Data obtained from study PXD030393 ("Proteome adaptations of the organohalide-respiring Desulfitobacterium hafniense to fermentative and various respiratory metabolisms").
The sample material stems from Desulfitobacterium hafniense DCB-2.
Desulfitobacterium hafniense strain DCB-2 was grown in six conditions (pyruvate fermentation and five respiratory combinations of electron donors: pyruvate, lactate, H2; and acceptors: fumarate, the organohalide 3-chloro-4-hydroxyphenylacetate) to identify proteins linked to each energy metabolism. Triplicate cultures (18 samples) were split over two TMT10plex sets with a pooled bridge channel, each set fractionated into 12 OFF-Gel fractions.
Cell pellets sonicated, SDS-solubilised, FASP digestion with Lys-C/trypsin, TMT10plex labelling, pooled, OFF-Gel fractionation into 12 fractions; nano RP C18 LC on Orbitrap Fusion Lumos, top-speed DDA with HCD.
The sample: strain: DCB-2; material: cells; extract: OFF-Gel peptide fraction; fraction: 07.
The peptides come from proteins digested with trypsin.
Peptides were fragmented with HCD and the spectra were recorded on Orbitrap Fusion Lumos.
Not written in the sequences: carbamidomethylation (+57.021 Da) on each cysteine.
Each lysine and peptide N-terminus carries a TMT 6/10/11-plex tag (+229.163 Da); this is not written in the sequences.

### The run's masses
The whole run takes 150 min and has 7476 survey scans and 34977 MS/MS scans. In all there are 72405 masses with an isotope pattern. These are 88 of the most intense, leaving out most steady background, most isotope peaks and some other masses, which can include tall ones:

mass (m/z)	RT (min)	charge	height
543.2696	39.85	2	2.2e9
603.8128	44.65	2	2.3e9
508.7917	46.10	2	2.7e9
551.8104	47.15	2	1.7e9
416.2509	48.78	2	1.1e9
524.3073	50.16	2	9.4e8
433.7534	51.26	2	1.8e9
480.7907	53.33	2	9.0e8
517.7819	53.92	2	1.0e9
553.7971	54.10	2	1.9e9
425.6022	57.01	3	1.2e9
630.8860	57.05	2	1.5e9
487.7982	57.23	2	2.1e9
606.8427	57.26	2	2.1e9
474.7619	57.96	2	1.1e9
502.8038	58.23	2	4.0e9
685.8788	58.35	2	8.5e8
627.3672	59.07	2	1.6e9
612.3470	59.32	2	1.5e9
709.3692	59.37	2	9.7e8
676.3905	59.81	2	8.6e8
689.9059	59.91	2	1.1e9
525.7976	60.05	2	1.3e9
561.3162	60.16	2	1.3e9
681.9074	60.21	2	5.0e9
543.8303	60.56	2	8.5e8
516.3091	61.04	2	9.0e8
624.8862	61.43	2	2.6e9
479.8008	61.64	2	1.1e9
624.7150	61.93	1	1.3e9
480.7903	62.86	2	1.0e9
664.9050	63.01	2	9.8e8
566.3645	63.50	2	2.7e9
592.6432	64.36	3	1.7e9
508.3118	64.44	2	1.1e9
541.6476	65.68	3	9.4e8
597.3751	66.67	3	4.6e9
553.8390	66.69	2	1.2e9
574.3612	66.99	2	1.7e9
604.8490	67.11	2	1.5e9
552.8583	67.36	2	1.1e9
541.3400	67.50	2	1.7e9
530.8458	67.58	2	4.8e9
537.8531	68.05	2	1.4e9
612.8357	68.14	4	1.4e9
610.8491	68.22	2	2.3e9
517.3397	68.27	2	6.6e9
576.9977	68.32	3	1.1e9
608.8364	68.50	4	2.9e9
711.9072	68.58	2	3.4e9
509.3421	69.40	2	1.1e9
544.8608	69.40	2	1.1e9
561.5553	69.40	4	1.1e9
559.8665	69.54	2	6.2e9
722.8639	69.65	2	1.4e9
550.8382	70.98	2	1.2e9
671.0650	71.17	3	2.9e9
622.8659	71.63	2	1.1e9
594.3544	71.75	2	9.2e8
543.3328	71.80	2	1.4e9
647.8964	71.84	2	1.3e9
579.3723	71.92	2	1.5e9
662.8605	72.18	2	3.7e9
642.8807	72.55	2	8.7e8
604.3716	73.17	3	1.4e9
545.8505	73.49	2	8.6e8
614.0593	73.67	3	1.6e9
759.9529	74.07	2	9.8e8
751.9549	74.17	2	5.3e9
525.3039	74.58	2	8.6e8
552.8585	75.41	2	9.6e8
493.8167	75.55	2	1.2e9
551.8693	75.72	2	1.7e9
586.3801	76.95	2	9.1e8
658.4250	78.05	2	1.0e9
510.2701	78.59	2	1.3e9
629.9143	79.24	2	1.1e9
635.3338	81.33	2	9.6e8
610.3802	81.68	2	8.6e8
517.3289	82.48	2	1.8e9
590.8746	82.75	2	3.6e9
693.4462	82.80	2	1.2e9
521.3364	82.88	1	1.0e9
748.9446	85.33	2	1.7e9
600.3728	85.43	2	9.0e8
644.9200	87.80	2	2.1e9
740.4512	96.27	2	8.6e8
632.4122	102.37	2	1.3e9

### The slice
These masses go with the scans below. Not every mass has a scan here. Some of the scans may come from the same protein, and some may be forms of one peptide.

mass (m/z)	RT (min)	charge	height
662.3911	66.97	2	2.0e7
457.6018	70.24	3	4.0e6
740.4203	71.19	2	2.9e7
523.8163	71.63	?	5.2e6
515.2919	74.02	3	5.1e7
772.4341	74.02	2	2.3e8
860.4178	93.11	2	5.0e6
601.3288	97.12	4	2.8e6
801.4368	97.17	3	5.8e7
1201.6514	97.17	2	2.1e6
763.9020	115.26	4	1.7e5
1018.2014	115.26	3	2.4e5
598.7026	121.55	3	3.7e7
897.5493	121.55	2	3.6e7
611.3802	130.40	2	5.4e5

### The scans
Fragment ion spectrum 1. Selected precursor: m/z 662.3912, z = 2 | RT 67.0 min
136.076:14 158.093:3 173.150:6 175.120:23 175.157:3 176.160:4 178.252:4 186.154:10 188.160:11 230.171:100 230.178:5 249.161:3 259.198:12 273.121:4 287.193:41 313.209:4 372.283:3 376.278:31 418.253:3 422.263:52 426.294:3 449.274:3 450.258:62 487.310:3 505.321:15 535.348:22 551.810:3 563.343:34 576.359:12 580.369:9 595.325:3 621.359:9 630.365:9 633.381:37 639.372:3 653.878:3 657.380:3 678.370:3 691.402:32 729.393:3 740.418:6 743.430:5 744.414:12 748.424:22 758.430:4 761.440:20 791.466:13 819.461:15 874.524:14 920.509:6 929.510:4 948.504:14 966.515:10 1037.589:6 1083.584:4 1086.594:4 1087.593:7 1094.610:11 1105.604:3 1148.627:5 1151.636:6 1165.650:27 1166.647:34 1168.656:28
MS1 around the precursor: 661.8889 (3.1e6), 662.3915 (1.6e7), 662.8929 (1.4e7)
Possible sequences:
#1 GYLQGAEK (99%)
Fragment matches: 136.08 [imm(Y)]; 230.17 [cleaved tag]; 259.20 [a1]; 287.19 [b1]; 376.28 [y1]; 422.26 [a2]; 450.26 [b2]; 487.31 [y2-18]; 505.32 [y2]; 535.35 [a3]; 563.34 [b3]; 576.36 [y3]; 633.38 [y4]; 653.88 [precursor-17(2+)]; 691.40 [b4]; 743.43 [y5-18]; 744.41 [y5-17]; 748.42 [b5]; 761.44 [y5]; 791.47 [a6]; 819.46 [b6]; 874.52 [y6]; 920.51 [a7]; 948.50 [b7]; 1037.59 [y7]

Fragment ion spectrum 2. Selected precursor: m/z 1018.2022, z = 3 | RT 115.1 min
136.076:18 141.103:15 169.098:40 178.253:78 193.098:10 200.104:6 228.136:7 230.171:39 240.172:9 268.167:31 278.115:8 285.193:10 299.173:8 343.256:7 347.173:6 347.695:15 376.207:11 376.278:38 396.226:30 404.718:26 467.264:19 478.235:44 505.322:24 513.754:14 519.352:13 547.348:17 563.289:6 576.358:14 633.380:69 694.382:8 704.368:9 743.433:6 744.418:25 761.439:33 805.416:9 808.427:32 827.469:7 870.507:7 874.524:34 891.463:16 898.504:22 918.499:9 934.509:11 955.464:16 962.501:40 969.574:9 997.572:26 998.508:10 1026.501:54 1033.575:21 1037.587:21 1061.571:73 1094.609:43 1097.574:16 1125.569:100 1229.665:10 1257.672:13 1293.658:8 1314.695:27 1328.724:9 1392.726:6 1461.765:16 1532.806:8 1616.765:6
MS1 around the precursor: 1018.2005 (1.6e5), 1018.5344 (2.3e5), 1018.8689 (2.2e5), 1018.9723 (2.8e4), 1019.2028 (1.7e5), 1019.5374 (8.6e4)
Relative to scan 1, the neutral mass is about 1728.82 Da heavier. Recurring here: that scan's y1, y2, y3, y4, y5, y6 and y7.
Possible sequences:
#1 LGFM[Oxidation]GGM[Oxidation]AVPAVQAFGYGYLQGAEK (99%)
Fragment matches: 136.08 [imm(Y)]; 141.10 [int(PA-28)]; 169.10 [int(PA)]; 200.10 [int(QA)]; 228.14 [int(VQ)]; 230.17 [cleaved tag]; 268.17 [int(AVP)]; 278.12 [int(GYG)]; 299.17 [int(AVQ)]; 343.26 [b1]; 347.17 [int(QAF)]; 376.28 [y1]; 396.23 [int(PAVQ)]; 467.26 [int(PAVQA)]; 505.32 [y2]; 519.35 [a3]; 547.35 [b3]; 576.36 [y3]; 633.38 [y4]; 694.38 [b4]; 743.43 [y5-18]; 744.42 [y5-17]; 761.44 [y5]; 808.43 [b6]; 874.52 [y6]; 891.46 [b7-64]; 955.46 [b7]; 962.50 [b8-64]; 998.51 [a8]; 1026.50 [b8]; 1037.59 [y7]; 1061.57 [b9-64]; 1094.61 [y8]; 1097.57 [a9]; 1125.57 [b9]; 1229.67 [b11-64]; 1257.67 [y9]; 1293.66 [b11]; 1314.70 [y10]; 1328.72 [b12-64]; 1392.73 [b12]; 1461.77 [y11]; 1532.81 [y12]

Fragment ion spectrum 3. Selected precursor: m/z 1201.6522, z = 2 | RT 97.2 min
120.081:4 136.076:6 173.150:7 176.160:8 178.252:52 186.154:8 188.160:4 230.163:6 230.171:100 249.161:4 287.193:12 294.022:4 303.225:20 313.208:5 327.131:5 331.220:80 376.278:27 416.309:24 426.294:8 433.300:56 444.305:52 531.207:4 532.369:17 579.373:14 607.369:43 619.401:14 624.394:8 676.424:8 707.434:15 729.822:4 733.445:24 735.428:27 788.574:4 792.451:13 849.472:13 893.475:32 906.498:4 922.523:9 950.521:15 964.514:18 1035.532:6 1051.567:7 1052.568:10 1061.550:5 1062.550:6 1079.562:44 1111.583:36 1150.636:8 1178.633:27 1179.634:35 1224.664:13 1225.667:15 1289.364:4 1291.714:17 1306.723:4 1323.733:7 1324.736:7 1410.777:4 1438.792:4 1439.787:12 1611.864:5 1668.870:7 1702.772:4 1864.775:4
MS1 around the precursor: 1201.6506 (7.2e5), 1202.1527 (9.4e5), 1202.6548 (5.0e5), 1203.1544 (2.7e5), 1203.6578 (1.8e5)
Possible sequences:
#1 TIYQGGTEVIFACGGSVGK (99%)
Fragment matches: 120.08 [imm(F)]; 136.08 [imm(Y)]; 230.17 [cleaved tag]; 303.23 [a1]; 331.22 [b1]; 376.28 [y1]; 416.31 [a2]; 426.29 [b2-18]; 433.30 [y2]; 444.31 [b2]; 532.37 [y3]; 579.37 [a3]; 607.37 [b3]; 619.40 [y4]; 676.42 [y5]; 707.43 [a4]; 733.45 [y6]; 735.43 [b4]; 792.45 [b5]; 849.47 [b6]; 893.48 [y7]; 922.52 [a7]; 950.52 [b7]; 964.51 [y8]; 1051.57 [a8]; 1061.55 [b8-18]; 1062.55 [b8-18+i]; 1079.56 [b8]; 1111.58 [y9]; 1150.64 [a9]; 1178.63 [b9]; 1179.63 [b9+i]; 1224.66 [y10]; 1225.67 [y10+i]; 1291.71 [b10]; 1323.73 [y11]; 1324.74 [y11+i]; 1438.79 [b11]

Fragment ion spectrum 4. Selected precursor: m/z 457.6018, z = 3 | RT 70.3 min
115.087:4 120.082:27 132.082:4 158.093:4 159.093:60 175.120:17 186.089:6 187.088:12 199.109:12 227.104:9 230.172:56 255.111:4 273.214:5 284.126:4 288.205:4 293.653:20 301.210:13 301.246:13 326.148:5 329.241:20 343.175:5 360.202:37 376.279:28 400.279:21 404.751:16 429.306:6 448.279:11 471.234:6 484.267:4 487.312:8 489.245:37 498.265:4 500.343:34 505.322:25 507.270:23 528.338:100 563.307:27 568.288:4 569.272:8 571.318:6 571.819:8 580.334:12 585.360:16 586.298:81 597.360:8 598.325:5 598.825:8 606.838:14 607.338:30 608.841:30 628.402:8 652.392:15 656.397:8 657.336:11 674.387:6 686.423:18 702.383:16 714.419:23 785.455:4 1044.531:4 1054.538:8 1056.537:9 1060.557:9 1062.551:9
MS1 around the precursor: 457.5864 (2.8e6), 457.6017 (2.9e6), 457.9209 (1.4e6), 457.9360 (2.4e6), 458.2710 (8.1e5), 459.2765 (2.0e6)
Possible sequences:
#1 AFDRFEK (99%)
Fragment matches: 120.08 [imm(F)]; 230.17 [cleaved tag]; 273.21 [a1]; 301.21 [b1]; 376.28 [y1]; 404.75 [y4(2+)]; 448.28 [b2]; 487.31 [y2-18]; 498.27 [b6(2+)]; 505.32 [y2]; 563.31 [b3]; 652.39 [y3]; 702.38 [b4-17]

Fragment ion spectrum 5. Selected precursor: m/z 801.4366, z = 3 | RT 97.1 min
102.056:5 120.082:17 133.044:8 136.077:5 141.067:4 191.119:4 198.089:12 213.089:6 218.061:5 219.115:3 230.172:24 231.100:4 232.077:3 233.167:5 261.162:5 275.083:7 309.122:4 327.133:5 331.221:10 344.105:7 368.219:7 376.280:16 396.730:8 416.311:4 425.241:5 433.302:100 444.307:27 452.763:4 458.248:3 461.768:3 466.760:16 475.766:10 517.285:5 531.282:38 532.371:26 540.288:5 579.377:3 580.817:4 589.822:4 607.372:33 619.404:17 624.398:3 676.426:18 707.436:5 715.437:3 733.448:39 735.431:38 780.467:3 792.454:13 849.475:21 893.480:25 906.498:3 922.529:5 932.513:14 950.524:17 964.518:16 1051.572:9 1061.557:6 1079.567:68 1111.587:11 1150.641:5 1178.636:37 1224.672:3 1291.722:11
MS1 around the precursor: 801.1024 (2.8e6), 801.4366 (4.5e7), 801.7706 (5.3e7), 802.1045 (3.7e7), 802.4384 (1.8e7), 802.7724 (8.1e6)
The same neutral mass as scan 3, at another charge and at about the same time. Shared peaks include that scan's y3, y4, y5, y6, y7, y8, y9 and y10.
Possible sequences:
#1 TIYQGGTEVIFACGGSVGK (99%)
Fragment matches: 102.06 [imm(E)]; 120.08 [imm(F)]; 133.04 [imm(C(cam))]; 136.08 [imm(Y)]; 191.12 [int(FA-28)]; 213.09 [int(TE-18)]; 218.06 [int(CG)]; 219.12 [int(FA)]; 230.17 [cleaved tag]; 231.10 [int(TE)]; 232.08 [int(AC)]; 233.17 [int(IF-28)]; 261.16 [int(IF)]; 275.08 [int(CGG)]; 331.22 [b1]; 376.28 [y1]; 416.31 [a2]; 433.30 [y2]; 444.31 [b2]; 532.37 [y3]; 579.38 [a3]; 607.37 [b3]; 619.40 [y4]; 676.43 [y5]; 707.44 [a4]; 715.44 [y6-18]; 733.45 [y6]; 735.43 [b4]; 792.45 [b5]; 849.48 [b6]; 893.48 [y7]; 922.53 [a7]; 932.51 [b7-18]; 950.52 [b7]; 964.52 [y8]; 1051.57 [a8]; 1061.56 [b8-18]; 1079.57 [b8]; 1111.59 [y9]; 1150.64 [a9]; 1178.64 [b9]; 1224.67 [y10]; 1291.72 [b10]

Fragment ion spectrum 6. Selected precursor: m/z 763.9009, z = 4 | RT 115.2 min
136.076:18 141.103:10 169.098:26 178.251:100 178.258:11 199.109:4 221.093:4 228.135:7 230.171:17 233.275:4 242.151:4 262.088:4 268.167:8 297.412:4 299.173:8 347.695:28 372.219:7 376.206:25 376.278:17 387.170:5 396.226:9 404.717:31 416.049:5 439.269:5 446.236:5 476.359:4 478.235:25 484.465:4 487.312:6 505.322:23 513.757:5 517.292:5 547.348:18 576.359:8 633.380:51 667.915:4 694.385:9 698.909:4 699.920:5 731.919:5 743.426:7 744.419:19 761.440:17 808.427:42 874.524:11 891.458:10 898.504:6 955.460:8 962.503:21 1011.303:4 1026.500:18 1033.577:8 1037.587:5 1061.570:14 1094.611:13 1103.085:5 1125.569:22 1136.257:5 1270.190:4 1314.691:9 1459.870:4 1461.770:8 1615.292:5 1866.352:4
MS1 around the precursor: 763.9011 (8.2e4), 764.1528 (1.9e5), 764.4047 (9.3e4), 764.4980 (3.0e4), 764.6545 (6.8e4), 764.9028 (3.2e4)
Same neutral mass as scan 2, at another charge and at about the same time. The peaks in common include scan 2's y3, y4, y5, y6, y7, y8, y10 and y11.
Possible sequences:
#1 LGFM[Oxidation]GGM[Oxidation]AVPAVQAFGYGYLQGAEK (99%)
Fragment matches: 136.08 [imm(Y)]; 141.10 [int(PA-28)]; 169.10 [int(PA)]; 221.09 [int(GY)]; 228.14 [int(VQ)]; 230.17 [cleaved tag]; 242.15 [int(LQ)]; 262.09 [int(M[Oxidation]GG)]; 268.17 [int(AVP)]; 299.17 [int(AVQ)]; 372.22 [y5-18(2+)]; 376.28 [y1]; 396.23 [int(PAVQ)]; 487.31 [y2-18]; 505.32 [y2]; 547.35 [b3]; 576.36 [y3]; 633.38 [y4]; 694.39 [b4]; 743.43 [y5-18]; 744.42 [y5-17]; 761.44 [y5]; 808.43 [b6]; 874.52 [y6]; 955.46 [b7]; 962.50 [b8-64]; 1026.50 [b8]; 1037.59 [y7]; 1061.57 [b9-64]; 1094.61 [y8]; 1125.57 [b9]; 1314.69 [y10]; 1461.77 [y11]

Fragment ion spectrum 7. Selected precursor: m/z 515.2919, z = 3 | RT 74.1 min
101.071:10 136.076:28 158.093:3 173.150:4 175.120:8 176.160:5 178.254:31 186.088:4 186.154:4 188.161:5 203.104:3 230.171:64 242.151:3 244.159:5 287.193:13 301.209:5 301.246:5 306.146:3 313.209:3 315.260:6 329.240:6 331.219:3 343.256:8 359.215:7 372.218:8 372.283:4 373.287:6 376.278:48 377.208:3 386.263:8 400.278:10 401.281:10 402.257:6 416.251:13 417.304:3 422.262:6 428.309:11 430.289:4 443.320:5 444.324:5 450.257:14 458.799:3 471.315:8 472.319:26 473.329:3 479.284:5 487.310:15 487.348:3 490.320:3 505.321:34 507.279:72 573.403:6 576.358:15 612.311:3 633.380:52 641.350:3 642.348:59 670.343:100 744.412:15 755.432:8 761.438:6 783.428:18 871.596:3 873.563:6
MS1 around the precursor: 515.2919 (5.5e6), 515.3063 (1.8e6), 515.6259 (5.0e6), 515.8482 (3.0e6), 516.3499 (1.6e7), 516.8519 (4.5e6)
Compared with scan 1, the neutral mass is about 220.09 Da heavier. Shared peaks include that scan's b1, b2, y1, y2, y3, y4 and y5. Moved by the same mass: that scan's b3 to 783.43 (b5 here).
Possible sequences:
#1 GYGYLQGAEK (99%)
Fragment matches: 101.07 [imm(Q)]; 136.08 [imm(Y)]; 158.09 [int(QG-28)]; 186.09 [int(QG)]; 230.17 [cleaved tag]; 242.15 [int(LQ)]; 244.16 [y2-18(2+)]; 287.19 [b1]; 372.22 [y5-18(2+)]; 376.28 [y1]; 422.26 [a2]; 450.26 [b2]; 479.28 [a3]; 487.31 [y2-18]; 505.32 [y2]; 507.28 [b3]; 576.36 [y3]; 633.38 [y4]; 642.35 [a4]; 670.34 [b4]; 744.41 [y5-17]; 755.43 [a5]; 761.44 [y5]; 783.43 [b5]

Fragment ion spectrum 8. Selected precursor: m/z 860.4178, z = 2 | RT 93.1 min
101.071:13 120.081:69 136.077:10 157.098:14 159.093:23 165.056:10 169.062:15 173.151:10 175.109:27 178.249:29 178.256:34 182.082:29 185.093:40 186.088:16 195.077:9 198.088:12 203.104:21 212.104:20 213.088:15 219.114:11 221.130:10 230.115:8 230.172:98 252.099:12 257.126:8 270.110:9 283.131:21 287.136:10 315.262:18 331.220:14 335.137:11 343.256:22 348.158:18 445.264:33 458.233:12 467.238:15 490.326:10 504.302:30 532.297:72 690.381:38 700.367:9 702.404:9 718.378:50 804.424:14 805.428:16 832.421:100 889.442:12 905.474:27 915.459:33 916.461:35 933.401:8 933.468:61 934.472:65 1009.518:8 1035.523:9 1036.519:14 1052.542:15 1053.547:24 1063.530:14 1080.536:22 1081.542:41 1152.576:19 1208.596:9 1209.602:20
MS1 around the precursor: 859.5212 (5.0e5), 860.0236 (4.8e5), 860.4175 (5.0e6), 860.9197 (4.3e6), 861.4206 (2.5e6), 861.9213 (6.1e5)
Possible sequences:
#1 TNSWNTFAGQTTY (99%)
Fragment matches: 101.07 [imm(Q)]; 120.08 [imm(F)]; 136.08 [imm(Y)]; 159.09 [imm(W)]; 182.08 [y1]; 230.17 [cleaved tag]; 257.13 [int(AGQ)]; 283.13 [y2]; 287.14 [int(GQT)]; 331.22 [b1]; 445.26 [b2]; 504.30 [a3]; 532.30 [b3]; 690.38 [a4]; 700.37 [b4-18]; 718.38 [b4]; 804.42 [a5]; 832.42 [b5]; 905.47 [a6]; 915.46 [b6-18]; 916.46 [b6-18+i]; 933.47 [b6]; 934.47 [b6+i]; 1052.54 [a7]; 1080.54 [b7]; 1208.60 [b9]

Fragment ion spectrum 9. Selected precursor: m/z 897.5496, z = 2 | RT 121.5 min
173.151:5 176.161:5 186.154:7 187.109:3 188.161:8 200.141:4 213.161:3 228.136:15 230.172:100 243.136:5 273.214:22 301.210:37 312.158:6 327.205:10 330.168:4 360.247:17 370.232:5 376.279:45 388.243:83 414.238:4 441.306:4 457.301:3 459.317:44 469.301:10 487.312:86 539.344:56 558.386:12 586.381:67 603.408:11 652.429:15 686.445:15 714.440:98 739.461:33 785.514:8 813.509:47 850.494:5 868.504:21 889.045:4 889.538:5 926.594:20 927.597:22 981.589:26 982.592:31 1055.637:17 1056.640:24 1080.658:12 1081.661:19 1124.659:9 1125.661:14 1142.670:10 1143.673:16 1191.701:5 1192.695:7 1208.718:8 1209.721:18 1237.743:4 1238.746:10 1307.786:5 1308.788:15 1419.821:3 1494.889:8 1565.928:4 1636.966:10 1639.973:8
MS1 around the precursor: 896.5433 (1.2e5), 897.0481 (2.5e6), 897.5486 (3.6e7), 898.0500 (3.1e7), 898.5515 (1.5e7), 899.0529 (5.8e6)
Possible sequences:
#1 ASVVQVLESIYK (99%)
Fragment matches: 187.11 [int(SV)]; 200.14 [int(VQ-28)]; 213.16 [int(VL)]; 228.14 [int(VQ)]; 230.17 [cleaved tag]; 243.14 [int(LE)]; 273.21 [a1]; 301.21 [b1]; 312.16 [int(LES-18)]; 327.21 [int(VVQ)]; 330.17 [int(LES)]; 360.25 [a2]; 370.23 [b2-18]; 376.28 [y1]; 388.24 [b2]; 414.24 [int(SVVQ)]; 459.32 [a3]; 469.30 [b3-18]; 487.31 [b3]; 539.34 [y2]; 558.39 [a4]; 586.38 [b4]; 652.43 [y3]; 686.45 [a5]; 714.44 [b5]; 739.46 [y4]; 785.51 [a6]; 813.51 [b6]; 850.49 [y5-18]; 868.50 [y5]; 926.59 [b7]; 927.60 [b7+i]; 981.59 [y6]; 982.59 [y6+i]; 1055.64 [b8]; 1080.66 [y7]; 1124.66 [b9-18]; 1142.67 [b9]; 1191.70 [y8-17]; 1192.70 [y8-17+i]; 1208.72 [y8]; 1237.74 [b10-18]; 1307.79 [y9]

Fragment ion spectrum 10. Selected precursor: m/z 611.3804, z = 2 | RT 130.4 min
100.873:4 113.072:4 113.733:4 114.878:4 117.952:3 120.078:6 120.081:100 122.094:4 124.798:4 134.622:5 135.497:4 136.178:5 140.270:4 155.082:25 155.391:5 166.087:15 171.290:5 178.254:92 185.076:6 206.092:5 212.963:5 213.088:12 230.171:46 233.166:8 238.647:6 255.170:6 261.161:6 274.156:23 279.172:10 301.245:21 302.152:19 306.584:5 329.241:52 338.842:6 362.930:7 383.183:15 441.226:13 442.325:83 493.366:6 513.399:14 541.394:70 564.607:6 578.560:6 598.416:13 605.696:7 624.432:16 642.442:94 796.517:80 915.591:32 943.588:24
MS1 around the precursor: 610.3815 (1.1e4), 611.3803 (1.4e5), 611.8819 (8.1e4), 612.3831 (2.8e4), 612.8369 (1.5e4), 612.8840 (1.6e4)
Possible sequences:
#1 VIVTPGFLF (99%)
Fragment matches: 120.08 [imm(F)]; 155.08 [int(PG)]; 166.09 [y1]; 230.17 [cleaved tag]; 261.16 [y2-18]; 279.17 [y2]; 301.25 [a1]; 302.15 [int(PGF)]; 329.24 [b1]; 442.33 [b2]; 513.40 [a3]; 541.39 [b3]; 624.43 [b4-18]; 642.44 [b4]; 796.52 [b6]; 915.59 [a7]; 943.59 [b7]

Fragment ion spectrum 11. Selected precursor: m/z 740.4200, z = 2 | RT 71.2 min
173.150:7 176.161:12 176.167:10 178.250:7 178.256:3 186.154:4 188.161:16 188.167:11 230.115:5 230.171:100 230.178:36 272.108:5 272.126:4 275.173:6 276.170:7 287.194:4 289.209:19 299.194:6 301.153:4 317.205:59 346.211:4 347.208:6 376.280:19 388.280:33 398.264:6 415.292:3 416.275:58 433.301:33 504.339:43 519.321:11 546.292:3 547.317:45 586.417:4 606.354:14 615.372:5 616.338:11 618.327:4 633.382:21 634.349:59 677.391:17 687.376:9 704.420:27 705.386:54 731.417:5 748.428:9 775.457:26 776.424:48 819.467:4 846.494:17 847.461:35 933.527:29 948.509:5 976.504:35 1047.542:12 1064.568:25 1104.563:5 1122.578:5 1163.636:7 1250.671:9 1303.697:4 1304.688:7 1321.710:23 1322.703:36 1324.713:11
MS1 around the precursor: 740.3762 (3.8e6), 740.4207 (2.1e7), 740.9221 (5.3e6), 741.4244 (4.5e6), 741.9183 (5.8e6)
Possible sequences:
#1 SVMSAAAEAGK (99%)
Fragment matches: 230.12 [int(SAA)]; 230.17 [cleaved tag]; 272.13 [int(AAE)]; 289.21 [a1]; 301.15 [int(SAAA)]; 317.21 [b1]; 376.28 [y1]; 388.28 [a2]; 398.26 [b2-18]; 415.29 [y2-18]; 416.28 [b2]; 433.30 [y2]; 504.34 [y3]; 519.32 [a3]; 547.32 [b3]; 606.35 [a4]; 615.37 [y4-18]; 616.34 [b4-18]; 633.38 [y4]; 634.35 [b4]; 677.39 [a5]; 687.38 [b5-18]; 704.42 [y5]; 705.39 [b5]; 731.42 [precursor-18(2+)]; 748.43 [a6]; 775.46 [y6]; 776.42 [b6]; 819.47 [a7]; 846.49 [y7]; 847.46 [b7]; 933.53 [y8]; 948.51 [a8]; 976.50 [b8]; 1047.54 [b9]; 1064.57 [y9]; 1104.56 [b10]; 1163.64 [y10]

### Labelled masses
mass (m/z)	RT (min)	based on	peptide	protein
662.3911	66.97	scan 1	GYLQGAEK	Basic membrane lipoprotein (B8FSS9)
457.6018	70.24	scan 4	AFDRFEK	Basic membrane lipoprotein (B8FSS9)
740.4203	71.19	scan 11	SVMSAAAEAGK	Basic membrane lipoprotein (B8FSS9)
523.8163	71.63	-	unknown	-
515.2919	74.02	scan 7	GYGYLQGAEK	Basic membrane lipoprotein (B8FSS9)
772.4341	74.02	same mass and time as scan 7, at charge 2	GYGYLQGAEK	Basic membrane lipoprotein (B8FSS9)
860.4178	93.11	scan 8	TNSWNTFAGQTTY	Basic membrane lipoprotein (B8FSS9)
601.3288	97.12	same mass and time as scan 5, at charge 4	TIYQGGTEVIFACGGSVGK	Basic membrane lipoprotein (B8FSS9)
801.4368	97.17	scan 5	TIYQGGTEVIFACGGSVGK	Basic membrane lipoprotein (B8FSS9)
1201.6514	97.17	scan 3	TIYQGGTEVIFACGGSVGK	Basic membrane lipoprotein (B8FSS9)
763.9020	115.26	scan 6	LGFM[Oxidation]GGM[Oxidation]AVPAVQAFGYGYLQGAEK	Basic membrane lipoprotein (B8FSS9)
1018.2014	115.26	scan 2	LGFM[Oxidation]GGM[Oxidation]AVPAVQAFGYGYLQGAEK	Basic membrane lipoprotein (B8FSS9)
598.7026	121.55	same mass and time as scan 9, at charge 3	ASVVQVLESIYK	Basic membrane lipoprotein (B8FSS9)
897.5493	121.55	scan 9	ASVVQVLESIYK	Basic membrane lipoprotein (B8FSS9)
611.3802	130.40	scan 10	VIVTPGFLF	Basic membrane lipoprotein (B8FSS9)

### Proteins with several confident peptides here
- Scans 1, 2, 3, 4, 5, 6, 7, 8, 9, 10 and 11: 9 peptides of Basic membrane lipoprotein (Dhaf_2259, B8FSS9). These scans cover residues 106-114, 177-201, 235-264, 290-314 and 336-342 of its 394 residues.